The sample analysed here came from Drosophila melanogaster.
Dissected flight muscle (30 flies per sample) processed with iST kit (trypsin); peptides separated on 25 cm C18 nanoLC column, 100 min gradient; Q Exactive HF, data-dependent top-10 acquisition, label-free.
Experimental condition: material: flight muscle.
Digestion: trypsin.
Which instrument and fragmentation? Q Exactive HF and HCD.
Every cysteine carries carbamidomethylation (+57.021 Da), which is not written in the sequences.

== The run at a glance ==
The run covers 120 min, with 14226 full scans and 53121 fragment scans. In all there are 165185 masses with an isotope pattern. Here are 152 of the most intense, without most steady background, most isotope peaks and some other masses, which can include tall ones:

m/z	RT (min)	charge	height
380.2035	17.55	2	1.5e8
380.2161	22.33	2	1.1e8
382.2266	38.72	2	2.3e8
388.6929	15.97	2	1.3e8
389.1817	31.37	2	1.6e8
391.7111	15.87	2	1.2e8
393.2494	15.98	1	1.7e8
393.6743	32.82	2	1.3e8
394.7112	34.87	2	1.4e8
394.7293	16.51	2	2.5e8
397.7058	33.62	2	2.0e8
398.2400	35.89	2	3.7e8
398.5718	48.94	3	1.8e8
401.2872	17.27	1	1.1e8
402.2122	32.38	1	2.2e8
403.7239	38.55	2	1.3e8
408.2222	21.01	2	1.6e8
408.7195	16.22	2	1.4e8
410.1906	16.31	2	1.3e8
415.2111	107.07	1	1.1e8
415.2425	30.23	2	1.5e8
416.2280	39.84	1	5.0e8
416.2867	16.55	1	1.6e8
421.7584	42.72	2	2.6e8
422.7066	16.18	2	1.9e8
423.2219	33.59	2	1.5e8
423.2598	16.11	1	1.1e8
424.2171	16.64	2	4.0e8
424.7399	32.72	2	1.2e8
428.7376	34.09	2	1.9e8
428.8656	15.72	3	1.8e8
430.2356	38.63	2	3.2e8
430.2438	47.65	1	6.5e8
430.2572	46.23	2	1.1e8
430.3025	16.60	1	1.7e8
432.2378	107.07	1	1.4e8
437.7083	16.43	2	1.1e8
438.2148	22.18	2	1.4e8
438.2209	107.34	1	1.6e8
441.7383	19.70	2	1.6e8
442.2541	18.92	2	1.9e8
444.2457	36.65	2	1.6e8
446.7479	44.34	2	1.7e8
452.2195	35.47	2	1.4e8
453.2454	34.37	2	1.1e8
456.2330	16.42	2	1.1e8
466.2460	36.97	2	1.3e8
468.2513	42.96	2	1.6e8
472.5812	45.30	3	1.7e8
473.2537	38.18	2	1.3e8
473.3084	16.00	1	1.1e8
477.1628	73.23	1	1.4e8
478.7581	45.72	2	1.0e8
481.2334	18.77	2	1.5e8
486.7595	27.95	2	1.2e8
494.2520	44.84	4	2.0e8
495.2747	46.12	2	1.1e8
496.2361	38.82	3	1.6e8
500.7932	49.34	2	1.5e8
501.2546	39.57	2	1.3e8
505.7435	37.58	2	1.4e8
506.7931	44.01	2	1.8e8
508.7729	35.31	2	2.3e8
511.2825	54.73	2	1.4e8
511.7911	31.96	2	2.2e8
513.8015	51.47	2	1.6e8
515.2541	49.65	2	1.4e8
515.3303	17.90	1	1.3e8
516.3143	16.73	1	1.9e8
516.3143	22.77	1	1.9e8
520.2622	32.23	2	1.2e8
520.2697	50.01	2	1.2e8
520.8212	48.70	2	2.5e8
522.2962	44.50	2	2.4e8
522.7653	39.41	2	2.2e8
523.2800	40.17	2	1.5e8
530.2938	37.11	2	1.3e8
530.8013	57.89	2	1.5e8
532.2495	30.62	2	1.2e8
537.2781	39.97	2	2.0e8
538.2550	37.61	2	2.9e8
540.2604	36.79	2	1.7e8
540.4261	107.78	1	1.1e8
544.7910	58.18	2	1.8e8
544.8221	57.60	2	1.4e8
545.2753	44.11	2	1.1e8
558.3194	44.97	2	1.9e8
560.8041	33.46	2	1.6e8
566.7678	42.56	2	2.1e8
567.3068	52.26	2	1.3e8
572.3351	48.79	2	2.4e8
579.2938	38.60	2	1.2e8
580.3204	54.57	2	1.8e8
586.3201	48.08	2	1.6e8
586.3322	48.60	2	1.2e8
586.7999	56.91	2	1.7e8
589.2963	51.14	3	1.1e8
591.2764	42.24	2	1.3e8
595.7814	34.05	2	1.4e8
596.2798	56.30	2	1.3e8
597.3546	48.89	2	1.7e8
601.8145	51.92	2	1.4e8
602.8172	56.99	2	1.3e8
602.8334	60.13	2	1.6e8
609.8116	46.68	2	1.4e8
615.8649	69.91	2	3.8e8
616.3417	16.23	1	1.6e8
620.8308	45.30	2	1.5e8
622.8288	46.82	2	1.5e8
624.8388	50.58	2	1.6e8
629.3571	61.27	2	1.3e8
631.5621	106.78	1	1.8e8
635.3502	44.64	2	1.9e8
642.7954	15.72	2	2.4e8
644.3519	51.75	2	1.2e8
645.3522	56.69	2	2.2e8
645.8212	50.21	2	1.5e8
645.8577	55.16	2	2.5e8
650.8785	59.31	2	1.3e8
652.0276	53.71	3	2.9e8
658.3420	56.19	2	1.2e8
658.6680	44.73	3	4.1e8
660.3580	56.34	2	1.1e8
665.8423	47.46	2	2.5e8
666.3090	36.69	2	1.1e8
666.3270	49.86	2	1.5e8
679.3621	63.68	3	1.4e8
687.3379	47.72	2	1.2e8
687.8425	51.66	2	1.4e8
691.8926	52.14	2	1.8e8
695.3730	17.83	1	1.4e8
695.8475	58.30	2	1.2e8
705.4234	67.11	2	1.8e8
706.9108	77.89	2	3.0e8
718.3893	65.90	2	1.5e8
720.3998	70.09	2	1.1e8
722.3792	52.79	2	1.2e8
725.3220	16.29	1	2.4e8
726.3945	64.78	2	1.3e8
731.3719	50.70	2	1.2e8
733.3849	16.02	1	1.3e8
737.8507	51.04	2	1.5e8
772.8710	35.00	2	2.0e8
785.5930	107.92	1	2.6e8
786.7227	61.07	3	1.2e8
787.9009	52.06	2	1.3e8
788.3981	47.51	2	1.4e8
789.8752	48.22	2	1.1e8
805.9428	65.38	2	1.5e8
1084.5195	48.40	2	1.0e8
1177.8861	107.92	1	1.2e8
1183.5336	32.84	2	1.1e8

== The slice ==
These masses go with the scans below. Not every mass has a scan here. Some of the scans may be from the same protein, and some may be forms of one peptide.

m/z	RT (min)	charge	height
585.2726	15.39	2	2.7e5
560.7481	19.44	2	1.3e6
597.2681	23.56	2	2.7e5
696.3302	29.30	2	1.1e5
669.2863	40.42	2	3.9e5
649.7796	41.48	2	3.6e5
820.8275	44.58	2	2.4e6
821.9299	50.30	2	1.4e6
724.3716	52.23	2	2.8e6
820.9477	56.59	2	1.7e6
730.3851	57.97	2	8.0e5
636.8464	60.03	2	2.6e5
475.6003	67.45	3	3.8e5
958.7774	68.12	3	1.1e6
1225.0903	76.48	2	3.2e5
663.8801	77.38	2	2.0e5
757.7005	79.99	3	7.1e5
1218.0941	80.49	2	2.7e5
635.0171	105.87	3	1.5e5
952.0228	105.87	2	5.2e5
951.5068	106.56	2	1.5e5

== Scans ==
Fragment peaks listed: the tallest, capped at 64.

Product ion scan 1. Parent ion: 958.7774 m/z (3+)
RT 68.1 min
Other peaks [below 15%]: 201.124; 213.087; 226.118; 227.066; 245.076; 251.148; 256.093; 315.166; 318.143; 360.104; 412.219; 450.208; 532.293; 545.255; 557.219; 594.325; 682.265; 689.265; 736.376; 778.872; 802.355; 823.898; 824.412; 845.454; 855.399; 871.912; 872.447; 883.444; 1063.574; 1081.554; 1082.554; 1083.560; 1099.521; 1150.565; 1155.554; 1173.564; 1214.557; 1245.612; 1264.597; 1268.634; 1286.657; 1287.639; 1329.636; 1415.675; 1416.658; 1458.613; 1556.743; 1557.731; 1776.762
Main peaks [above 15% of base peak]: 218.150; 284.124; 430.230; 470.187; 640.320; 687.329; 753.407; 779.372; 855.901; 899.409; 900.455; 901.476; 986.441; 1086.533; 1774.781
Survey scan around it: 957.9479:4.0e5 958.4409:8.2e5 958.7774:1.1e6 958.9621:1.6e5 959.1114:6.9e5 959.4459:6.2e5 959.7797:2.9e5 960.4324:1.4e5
Peptide: unidentified

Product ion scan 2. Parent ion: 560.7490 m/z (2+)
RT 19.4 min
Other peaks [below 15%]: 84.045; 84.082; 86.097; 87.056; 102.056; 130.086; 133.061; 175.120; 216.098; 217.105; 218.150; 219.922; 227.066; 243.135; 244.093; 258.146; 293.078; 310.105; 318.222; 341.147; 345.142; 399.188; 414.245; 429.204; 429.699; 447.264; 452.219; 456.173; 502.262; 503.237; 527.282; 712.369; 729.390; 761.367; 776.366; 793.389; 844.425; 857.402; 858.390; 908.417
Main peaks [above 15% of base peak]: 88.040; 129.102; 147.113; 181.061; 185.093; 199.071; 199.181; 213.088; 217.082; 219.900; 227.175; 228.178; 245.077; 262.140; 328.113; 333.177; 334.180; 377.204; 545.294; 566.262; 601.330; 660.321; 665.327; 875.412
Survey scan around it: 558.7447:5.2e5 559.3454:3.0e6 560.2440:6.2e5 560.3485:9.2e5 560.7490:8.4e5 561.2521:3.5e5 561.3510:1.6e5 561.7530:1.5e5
Peptide: DPDQVNSM[+15.9949]AK (0.99)
From: Uncharacterized protein, isoform B (Dmel\CG4702, A0A0B4K6G0)
Labelled peaks: imm. Q-NH3 at 84.045; imm. K-NH3 at 84.082; imm. N at 87.056; a1 at 88.040; y1-H2O at 129.102; y1-NH3 at 130.086; y1 at 147.113; a2 at 185.093; b2 at 213.088; y2 at 218.150; b3-H2O at 310.105; b3 at 328.113; PDQ internal at 341.147; y4 at 452.219; b4 at 456.173; y5-CH4SO at 502.262; y9²⁺ at 503.237; y5 at 566.262; y6-CH4SO at 601.330; y6 at 665.327; y7-CH4SO at 729.390; y7-NH3 at 776.366; y7 at 793.389; y8 at 908.417
Likely interfering peptide: DENTDPATEK (2+), giving b2 at 245.077; y3 at 377.204; y5 at 545.294; y6 at 660.321; y7 at 761.367; y8 at 875.412

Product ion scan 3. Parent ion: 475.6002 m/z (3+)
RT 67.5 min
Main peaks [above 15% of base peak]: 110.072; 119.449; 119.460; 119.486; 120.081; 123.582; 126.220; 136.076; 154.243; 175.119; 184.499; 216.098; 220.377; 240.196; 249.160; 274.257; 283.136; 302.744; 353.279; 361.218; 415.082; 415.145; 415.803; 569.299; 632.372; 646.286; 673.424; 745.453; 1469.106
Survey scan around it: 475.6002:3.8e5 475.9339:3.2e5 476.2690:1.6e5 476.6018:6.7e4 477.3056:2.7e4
Peptide: none found

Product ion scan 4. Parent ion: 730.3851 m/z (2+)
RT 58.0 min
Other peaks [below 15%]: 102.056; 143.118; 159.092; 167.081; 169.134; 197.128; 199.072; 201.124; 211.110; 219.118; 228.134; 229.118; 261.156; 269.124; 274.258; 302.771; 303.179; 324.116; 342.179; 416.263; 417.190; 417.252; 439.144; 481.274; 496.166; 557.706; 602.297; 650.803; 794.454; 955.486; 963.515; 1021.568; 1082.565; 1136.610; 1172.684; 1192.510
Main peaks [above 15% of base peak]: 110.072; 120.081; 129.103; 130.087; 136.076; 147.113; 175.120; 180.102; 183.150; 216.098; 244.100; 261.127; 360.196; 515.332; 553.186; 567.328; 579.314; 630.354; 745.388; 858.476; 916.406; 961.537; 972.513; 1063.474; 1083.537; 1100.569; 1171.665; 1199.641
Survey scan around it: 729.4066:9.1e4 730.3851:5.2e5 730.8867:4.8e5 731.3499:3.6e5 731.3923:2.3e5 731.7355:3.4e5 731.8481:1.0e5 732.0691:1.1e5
Peptide: IM[+15.9949]VQNIDDVLQR (0.99)
From: Secretory 22, isoform B (Sec22, M9PGI6)
Labelled peaks: y1 at 175.120; b2-CH4SO at 197.128; ID-CO internal at 201.124; VQ internal at 228.134; ID internal at 229.118; b2 at 261.127; y2 at 303.179; VQN internal at 342.179; b3 at 360.196; y3 at 416.263; y4 at 515.332; b5 at 602.297; y5 at 630.354; y6 at 745.388; y7 at 858.476; y8-NH3 at 955.486; y8 at 972.513; y9-H2O at 1082.565; y9-NH3 at 1083.537; y9 at 1100.569; y10 at 1199.641

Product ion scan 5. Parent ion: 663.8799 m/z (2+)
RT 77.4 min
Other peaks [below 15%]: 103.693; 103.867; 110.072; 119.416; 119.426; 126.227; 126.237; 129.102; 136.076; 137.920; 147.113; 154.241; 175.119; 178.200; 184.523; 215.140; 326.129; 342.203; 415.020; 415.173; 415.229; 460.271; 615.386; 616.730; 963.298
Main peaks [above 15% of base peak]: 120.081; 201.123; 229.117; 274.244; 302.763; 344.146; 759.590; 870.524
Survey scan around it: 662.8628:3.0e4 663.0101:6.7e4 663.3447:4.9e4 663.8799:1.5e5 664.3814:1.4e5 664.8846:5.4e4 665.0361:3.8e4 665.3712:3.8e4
Peptide: DLDLPTLVEALK (0.90)
From: UBX domain-containing protein 6 (amls, Q7K0S5)
Labelled peaks: y1-H2O at 129.102; y1 at 147.113; a2 at 201.123; TL internal at 215.140; b2 at 229.117; b3-H2O at 326.129; LDL internal at 342.203; b3 at 344.146; y4 at 460.271; y8 at 870.524

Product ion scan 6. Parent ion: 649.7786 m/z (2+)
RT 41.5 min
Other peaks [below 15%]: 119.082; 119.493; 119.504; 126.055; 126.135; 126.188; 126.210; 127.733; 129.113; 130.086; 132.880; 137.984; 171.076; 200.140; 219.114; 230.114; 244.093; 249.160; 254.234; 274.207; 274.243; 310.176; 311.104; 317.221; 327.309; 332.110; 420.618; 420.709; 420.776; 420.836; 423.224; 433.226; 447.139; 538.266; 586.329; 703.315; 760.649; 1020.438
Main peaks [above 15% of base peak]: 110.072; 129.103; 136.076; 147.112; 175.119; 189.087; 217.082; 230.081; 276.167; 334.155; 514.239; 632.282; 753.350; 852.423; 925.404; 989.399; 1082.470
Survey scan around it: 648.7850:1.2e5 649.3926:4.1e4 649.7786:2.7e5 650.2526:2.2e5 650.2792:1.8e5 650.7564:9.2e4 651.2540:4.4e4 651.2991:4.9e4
Peptide: SEDDVSQFDTR (0.99)
From: Ribosomal protein S6 kinase (S6k, P91656)
Labelled peaks: imm. R at 129.113; y1 at 175.119; a2 at 189.087; b2 at 217.082; y2 at 276.167; b3 at 332.110; b4 at 447.139; y4 at 538.266; y6 at 753.350; y7 at 852.423; y9 at 1082.470

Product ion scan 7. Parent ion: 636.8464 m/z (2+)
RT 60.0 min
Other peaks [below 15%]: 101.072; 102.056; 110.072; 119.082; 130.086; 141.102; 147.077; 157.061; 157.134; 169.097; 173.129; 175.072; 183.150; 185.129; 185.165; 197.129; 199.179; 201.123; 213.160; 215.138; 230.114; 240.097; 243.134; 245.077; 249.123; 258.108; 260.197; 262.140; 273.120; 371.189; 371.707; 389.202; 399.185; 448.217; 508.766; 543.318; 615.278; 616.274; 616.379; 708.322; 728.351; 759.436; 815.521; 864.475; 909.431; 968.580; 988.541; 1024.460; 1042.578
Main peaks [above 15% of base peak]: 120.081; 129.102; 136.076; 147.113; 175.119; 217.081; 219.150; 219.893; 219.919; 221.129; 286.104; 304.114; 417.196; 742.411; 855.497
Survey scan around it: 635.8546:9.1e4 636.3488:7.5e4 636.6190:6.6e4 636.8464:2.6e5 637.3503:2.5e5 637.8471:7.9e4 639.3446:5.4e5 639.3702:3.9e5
Peptide: SSEIIPLELDR as its M+1 isotope (0.99)
From: UBX domain-containing protein 6 (amls, Q7K0S5)
Labelled peaks: imm. E at 102.056; a2 at 147.077; b2-H2O at 157.061; b2 at 175.072; y1 at 175.119; EI-CO internal at 215.138; SE internal at 217.081; EI internal at 243.134; y2-NH3 at 273.120; b3-H2O at 286.104; b3 at 304.114; y6²⁺ at 371.707; a4 at 389.202; b4-H2O at 399.185; b4 at 417.196; y6 at 742.411; y7 at 855.497; y8 at 968.580

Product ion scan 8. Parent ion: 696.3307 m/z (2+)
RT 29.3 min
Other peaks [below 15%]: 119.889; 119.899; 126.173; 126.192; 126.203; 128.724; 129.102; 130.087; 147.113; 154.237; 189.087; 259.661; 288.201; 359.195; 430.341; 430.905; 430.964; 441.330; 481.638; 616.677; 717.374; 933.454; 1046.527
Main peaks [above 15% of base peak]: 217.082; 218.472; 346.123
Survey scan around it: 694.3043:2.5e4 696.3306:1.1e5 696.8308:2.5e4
Peptide: SEELSEETKPDK (0.99)
From: Titin (clone 1.14, B7Z0I8)
Labelled peaks: y1-H2O at 129.102; y1-NH3 at 130.087; y1 at 147.113; a2 at 189.087; b2 at 217.082; b3 at 346.123; y3 at 359.195; y6 at 717.374; y8 at 933.454; y9 at 1046.527

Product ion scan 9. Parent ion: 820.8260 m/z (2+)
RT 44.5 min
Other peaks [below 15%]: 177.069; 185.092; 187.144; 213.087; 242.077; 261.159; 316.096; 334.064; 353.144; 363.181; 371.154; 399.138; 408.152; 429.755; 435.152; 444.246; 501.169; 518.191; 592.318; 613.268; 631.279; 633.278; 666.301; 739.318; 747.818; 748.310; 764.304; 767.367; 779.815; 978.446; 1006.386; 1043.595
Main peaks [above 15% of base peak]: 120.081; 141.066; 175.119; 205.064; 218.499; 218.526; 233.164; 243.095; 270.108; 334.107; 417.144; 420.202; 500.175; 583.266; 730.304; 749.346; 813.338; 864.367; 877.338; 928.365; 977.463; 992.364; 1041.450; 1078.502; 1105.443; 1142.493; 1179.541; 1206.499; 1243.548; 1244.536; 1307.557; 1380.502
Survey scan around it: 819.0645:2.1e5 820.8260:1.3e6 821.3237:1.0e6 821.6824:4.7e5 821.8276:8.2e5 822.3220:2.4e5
Peptide: no reliable match

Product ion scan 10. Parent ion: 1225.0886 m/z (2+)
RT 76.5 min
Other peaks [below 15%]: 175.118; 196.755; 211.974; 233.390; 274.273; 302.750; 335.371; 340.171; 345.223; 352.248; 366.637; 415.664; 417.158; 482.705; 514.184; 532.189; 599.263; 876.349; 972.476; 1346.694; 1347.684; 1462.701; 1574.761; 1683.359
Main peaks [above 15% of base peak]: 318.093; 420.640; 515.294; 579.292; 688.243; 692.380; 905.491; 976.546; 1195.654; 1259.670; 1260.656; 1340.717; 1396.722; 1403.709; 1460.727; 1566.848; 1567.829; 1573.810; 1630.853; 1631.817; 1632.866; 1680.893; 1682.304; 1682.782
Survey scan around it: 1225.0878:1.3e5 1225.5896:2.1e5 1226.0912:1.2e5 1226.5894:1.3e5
Peptide: SDDVDSSIGLGGSPWANVISM[+15.9949]GLR (0.99)
From: Uncharacterized protein, isoform B (Dmel\CG4702, A0A0B4K6G0)
Labelled peaks: y1 at 175.118; b3 at 318.093; y3 at 345.223; b4 at 417.158; b5-H2O at 514.184; y5-CH4SO at 515.294; b5 at 532.189; y5 at 579.292; b7-H2O at 688.243; y6 at 692.380; b9 at 876.349; y8 at 905.491; y11-CH4SO at 1195.654; y11 at 1259.670; y12 at 1346.694; y13 at 1403.709; y14 at 1460.727; y16-CH4SO at 1566.848; y15 at 1573.810; y16 at 1630.853

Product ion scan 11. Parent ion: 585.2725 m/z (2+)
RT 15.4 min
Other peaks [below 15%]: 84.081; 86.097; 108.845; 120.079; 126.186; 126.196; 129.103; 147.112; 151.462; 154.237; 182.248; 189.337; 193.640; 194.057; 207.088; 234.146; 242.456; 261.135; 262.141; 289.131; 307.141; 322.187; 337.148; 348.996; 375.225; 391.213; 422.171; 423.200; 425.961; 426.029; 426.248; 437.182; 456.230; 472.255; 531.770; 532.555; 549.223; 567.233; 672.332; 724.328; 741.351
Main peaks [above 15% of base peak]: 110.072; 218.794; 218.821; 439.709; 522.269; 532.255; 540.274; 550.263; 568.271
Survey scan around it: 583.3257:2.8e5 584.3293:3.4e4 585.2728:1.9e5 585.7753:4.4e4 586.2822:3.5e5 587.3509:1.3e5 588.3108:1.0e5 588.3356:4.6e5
Peptide: no reliable match

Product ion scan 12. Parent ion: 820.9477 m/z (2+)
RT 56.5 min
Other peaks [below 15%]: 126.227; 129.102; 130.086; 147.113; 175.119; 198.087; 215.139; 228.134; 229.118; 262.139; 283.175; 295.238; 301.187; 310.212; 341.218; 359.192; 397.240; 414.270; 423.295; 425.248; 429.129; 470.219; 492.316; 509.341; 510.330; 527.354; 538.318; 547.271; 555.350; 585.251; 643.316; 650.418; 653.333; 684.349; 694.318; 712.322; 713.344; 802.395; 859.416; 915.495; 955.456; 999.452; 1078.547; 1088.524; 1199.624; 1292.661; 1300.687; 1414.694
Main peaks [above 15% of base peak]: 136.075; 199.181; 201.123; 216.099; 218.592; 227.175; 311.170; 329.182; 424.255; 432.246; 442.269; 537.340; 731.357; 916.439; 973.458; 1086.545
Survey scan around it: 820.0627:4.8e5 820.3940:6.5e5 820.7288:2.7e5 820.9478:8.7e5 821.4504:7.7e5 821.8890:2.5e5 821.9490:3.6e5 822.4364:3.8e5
Peptide: IINTLLGGGAPSDGIDK (0.99)
From: Uncharacterized protein, isoform B (Dmel\CG4702, A0A0B4K6G0)
Labelled peaks: y1-H2O at 129.102; y1-NH3 at 130.086; y1 at 147.113; NT-H2O internal at 198.087; a2 at 199.181; ID-CO internal at 201.123; TL internal at 215.139; NT internal at 216.099; b2 at 227.175; IN internal at 228.134; ID internal at 229.118; y2 at 262.139; INT-H2O internal at 311.170; INT internal at 329.182; b3 at 341.218; a4 at 414.270; b4-H2O at 424.255; y4 at 432.246; b4 at 442.269; a5 at 527.354; b5-H2O at 537.340; b5-NH3 at 538.318; y5 at 547.271; b5 at 555.350; PSDGID internal at 585.251; b6-H2O at 650.418; y7-H2O at 713.344; y7 at 731.357; y8 at 802.395; y9 at 859.416; y10 at 916.439; y11-H2O at 955.456; y11 at 973.458; y12 at 1086.545; y13 at 1199.624; y14 at 1300.687

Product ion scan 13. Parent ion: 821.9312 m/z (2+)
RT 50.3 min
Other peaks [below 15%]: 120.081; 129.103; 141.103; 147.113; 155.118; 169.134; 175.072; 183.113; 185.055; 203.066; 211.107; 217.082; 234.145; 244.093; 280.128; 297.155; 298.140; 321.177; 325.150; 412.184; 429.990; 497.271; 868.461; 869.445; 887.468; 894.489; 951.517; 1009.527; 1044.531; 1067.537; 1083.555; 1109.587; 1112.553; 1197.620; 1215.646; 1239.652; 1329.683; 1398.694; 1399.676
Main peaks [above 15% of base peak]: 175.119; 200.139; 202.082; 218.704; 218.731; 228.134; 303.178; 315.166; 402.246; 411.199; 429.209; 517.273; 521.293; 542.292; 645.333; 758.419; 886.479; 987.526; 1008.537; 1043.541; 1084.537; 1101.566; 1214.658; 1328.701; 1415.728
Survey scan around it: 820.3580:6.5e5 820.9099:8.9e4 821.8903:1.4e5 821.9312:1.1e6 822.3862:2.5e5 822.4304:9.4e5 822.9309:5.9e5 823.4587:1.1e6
Peptide: NISNINTQLQDVQR (0.99)
From: Secretory 22, isoform B (Sec22, M9PGI6)
Labelled peaks: y1 at 175.119; a2 at 200.139; SN internal at 202.082; b2-NH3 at 211.107; b2 at 228.134; QD internal at 244.093; b3-H2O at 297.155; b3-NH3 at 298.140; y2 at 303.178; b3 at 315.166; y3 at 402.246; b4-H2O at 411.199; b4-NH3 at 412.184; b4 at 429.209; y4 at 517.273; b5 at 542.292; y5 at 645.333; y6 at 758.419; y7-H2O at 868.461; y7-NH3 at 869.445; y7 at 886.479; y8 at 987.526; y9-H2O at 1083.555; y9-NH3 at 1084.537; y9 at 1101.566; y10-NH3 at 1197.620; y10 at 1214.658; y11 at 1328.701; y12-NH3 at 1398.694; y12 at 1415.728

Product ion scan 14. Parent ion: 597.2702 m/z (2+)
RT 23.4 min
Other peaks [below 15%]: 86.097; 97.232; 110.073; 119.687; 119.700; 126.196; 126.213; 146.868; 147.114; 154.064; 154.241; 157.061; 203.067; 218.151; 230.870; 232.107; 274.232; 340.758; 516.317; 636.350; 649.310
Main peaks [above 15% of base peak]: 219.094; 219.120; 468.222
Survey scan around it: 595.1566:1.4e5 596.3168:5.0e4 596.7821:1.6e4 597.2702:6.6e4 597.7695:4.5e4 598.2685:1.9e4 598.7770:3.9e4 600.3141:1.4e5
Peptide: SDDNLENSTAK (0.75)
From: TAR DNA-binding protein 43 (TBPH, Q8SXP8), if the peptide is right
Labelled peaks: imm. L/I at 86.097; y1 at 147.114; b2 at 203.067; y2 at 218.151; y6 at 649.310

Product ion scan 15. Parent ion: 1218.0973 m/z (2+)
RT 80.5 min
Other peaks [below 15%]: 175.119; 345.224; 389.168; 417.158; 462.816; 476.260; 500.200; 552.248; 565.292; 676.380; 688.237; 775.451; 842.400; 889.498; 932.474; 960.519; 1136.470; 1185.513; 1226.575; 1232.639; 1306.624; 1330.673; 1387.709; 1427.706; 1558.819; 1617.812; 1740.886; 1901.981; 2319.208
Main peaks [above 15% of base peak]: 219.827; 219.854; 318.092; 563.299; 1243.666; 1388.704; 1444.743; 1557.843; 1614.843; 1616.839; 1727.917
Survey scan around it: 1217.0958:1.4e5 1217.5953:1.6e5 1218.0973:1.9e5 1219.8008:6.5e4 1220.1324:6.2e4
Peptide: SDDVDSSIGLGGSPWANVISMGLR as its M+2 isotope (0.99)
From: Uncharacterized protein, isoform B (Dmel\CG4702, A0A0B4K6G0)
Labelled peaks: y1 at 175.119; b3 at 318.092; y3 at 345.224; a4 at 389.168; b4 at 417.158; y4 at 476.260; y5 at 563.299; y6 at 676.380; b7-H2O at 688.237; y7 at 775.451; y8 at 889.498; y9 at 960.519; y11 at 1243.666; y12 at 1330.673; y13 at 1387.709; y13 isotope at 1388.704; y14-NH3 at 1427.706; y14 at 1444.743; y15 at 1557.843; y16 at 1614.843; y17 at 1727.917; y19 at 1901.981

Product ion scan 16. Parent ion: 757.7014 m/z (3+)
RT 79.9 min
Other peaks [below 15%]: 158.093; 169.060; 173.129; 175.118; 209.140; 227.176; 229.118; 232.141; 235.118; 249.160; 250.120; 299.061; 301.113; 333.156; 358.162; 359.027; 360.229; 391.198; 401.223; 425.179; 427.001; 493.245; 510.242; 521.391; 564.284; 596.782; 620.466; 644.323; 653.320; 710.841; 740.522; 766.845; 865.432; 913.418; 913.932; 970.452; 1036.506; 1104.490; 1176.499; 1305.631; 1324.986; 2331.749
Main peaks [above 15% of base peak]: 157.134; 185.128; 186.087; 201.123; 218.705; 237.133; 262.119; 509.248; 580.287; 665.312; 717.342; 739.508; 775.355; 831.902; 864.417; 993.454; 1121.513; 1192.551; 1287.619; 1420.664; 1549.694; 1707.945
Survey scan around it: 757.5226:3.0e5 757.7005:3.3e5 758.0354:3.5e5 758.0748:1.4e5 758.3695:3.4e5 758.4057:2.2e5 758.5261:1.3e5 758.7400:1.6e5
Peptide: LAFNYLEDLAQEFHANYGR (0.99)
From: Secretory 22, isoform B (Sec22, M9PGI6)
Labelled peaks: a2 at 157.134; y1-NH3 at 158.093; y1 at 175.118; b2 at 185.128; AN internal at 186.087; DL-CO internal at 201.123; DL internal at 229.118; y2 at 232.141; FN internal at 262.119; AFN internal at 333.156; LED internal at 358.162; NYL internal at 391.198; FNY internal at 425.179; y4 at 509.248; y5 at 580.287; y10²⁺ at 596.782; y11-H2O²⁺ at 644.323; y11²⁺ at 653.320; y12²⁺ at 710.841; y6 at 717.342; y13-NH3²⁺ at 766.845; y13²⁺ at 775.355; y14²⁺ at 831.902; y7 at 864.417; y15²⁺ at 913.418; y16²⁺ at 970.452; y8 at 993.454; y9-NH3 at 1104.490; y9 at 1121.513; y10 at 1192.551; y11-H2O at 1287.619; y11 at 1305.631; y12 at 1420.664; y13 at 1549.694

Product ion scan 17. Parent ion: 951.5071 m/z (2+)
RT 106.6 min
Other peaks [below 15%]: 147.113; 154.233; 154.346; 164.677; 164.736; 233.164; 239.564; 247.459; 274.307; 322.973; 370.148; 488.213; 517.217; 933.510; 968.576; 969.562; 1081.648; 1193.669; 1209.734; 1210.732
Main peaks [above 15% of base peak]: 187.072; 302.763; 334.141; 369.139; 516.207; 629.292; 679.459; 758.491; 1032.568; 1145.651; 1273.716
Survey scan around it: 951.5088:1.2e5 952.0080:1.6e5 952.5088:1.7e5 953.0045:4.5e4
Peptide: [-17.0265]-QAGEFIQIVM[+15.9949]NLLDALK (0.90)
From: Uncharacterized protein, isoform B (Dmel\CG4702, A0A0B4K6G0)
Labelled peaks: y1 at 147.113; GE internal at 187.072; GEF internal at 334.141; b4 at 369.139; a5 at 488.213; b5 at 516.207; b6 at 629.292; y8 at 933.510; y9-CH4SO at 968.576; y9 at 1032.568; y10 at 1145.651; y11 at 1273.716

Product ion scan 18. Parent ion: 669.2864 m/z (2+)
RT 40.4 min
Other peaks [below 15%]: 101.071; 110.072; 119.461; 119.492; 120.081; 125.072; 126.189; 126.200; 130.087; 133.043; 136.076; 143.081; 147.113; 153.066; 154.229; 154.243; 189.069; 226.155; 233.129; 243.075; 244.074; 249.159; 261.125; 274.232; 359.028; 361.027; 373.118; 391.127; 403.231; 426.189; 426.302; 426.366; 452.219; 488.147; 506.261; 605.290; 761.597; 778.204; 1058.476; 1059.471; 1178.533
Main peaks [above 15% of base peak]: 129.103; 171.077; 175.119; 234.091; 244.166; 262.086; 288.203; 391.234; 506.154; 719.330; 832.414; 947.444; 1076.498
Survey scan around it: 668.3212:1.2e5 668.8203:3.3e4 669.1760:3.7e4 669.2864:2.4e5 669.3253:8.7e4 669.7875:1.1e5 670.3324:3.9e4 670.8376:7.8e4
Peptide: CTEDINSDDLR (0.99)
From: TAR DNA-binding protein 43 (TBPH, Q8SXP8)
Labelled peaks: a1 at 133.043; y1 at 175.119; a2 at 234.091; b2-H2O at 244.074; b2 at 262.086; y2 at 288.203; b3-H2O at 373.118; b3 at 391.127; y3 at 403.231; b4-H2O at 488.147; b4 at 506.154; y5 at 605.290; y6 at 719.330; y7 at 832.414; y8 at 947.444; y9-H2O at 1058.476; y9-NH3 at 1059.471; y9 at 1076.498

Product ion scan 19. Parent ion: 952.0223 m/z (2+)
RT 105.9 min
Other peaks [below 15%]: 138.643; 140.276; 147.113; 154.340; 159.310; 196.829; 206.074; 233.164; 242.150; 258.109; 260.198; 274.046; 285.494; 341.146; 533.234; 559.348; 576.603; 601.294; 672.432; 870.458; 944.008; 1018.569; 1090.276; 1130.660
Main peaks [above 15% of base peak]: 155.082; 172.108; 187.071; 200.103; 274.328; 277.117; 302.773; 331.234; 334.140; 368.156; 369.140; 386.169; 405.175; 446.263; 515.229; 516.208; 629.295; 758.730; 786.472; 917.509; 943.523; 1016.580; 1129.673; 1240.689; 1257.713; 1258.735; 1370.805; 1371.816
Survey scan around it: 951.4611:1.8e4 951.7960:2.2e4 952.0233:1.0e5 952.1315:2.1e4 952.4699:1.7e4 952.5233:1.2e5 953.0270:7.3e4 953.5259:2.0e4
Peptide: QAGEFIQIVMNLLDALK (0.99)
From: Uncharacterized protein, isoform B (Dmel\CG4702, A0A0B4K6G0)
Labelled peaks: y1 at 147.113; a2 at 172.108; GE internal at 187.071; b2 at 200.103; IQ internal at 242.150; AGE internal at 258.109; y2 at 260.198; EF internal at 277.117; y3 at 331.234; GEF internal at 334.140; b4-H2O at 368.156; b4-NH3 at 369.140; b4 at 386.169; AGEF internal at 405.175; y4 at 446.263; b5-H2O at 515.229; b5-NH3 at 516.208; b5 at 533.234; y5 at 559.348; b6-NH3 at 629.295; y6 at 672.432; y7 at 786.472; y8 at 917.509; prec-NH3²⁺ at 943.523; y9 at 1016.580; y10 at 1129.673; y11-NH3 at 1240.689; y11 at 1257.713; y12 at 1370.805

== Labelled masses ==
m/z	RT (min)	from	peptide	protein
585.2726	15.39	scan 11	not assigned	-
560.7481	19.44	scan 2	DPDQVNSM[+15.9949]AK	Uncharacterized protein, isoform B (A0A0B4K6G0)
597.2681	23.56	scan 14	SDDNLENSTAK (uncertain)	TBPH, if the peptide is right
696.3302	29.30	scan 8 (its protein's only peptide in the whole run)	SEELSEETKPDK	clone 1.14 (rests on one peptide)
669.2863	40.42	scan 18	CTEDINSDDLR	TBPH
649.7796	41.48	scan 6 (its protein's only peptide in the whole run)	SEDDVSQFDTR	S6k (rests on one peptide)
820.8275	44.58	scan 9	not assigned	-
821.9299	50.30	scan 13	NISNINTQLQDVQR	Sec22
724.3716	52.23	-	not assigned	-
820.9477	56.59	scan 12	IINTLLGGGAPSDGIDK	Uncharacterized protein, isoform B (A0A0B4K6G0)
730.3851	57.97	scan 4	IM[+15.9949]VQNIDDVLQR	Sec22
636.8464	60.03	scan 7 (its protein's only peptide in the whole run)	SSEIIPLELDR as its M+1 isotope	amls (rests on one peptide)
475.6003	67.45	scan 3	not assigned	-
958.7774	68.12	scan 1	not assigned	-
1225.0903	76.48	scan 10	SDDVDSSIGLGGSPWANVISM[+15.9949]GLR	Uncharacterized protein, isoform B (A0A0B4K6G0)
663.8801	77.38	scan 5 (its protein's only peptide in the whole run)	DLDLPTLVEALK	amls (rests on one peptide)
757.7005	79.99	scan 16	LAFNYLEDLAQEFHANYGR	Sec22
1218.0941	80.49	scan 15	SDDVDSSIGLGGSPWANVISMGLR as its M+2 isotope	Uncharacterized protein, isoform B (A0A0B4K6G0)
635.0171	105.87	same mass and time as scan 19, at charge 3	QAGEFIQIVMNLLDALK	Uncharacterized protein, isoform B (A0A0B4K6G0)
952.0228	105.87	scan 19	QAGEFIQIVMNLLDALK	Uncharacterized protein, isoform B (A0A0B4K6G0)
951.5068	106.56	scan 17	[-17.0265]-QAGEFIQIVM[+15.9949]NLLDALK	Uncharacterized protein, isoform B (A0A0B4K6G0)

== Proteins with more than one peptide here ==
- Scans 2, 10, 12, 15, 17 and 19: 4 peptides of Uncharacterized protein, isoform B (Dmel\CG4702, A0A0B4K6G0). These scans cover residues 112-152 and 176-202 of its 314 residues.
- Scans 4, 13 and 16: 3 peptides of Secretory 22, isoform B (Sec22, M9PGI6). These scans cover residues 85-103 and 134-159 of its 213 residues.
- Scans 5 and 7: 2 peptides of UBX domain-containing protein 6 (amls, Q7K0S5). These scans cover residues 256-278 of its 441 residues.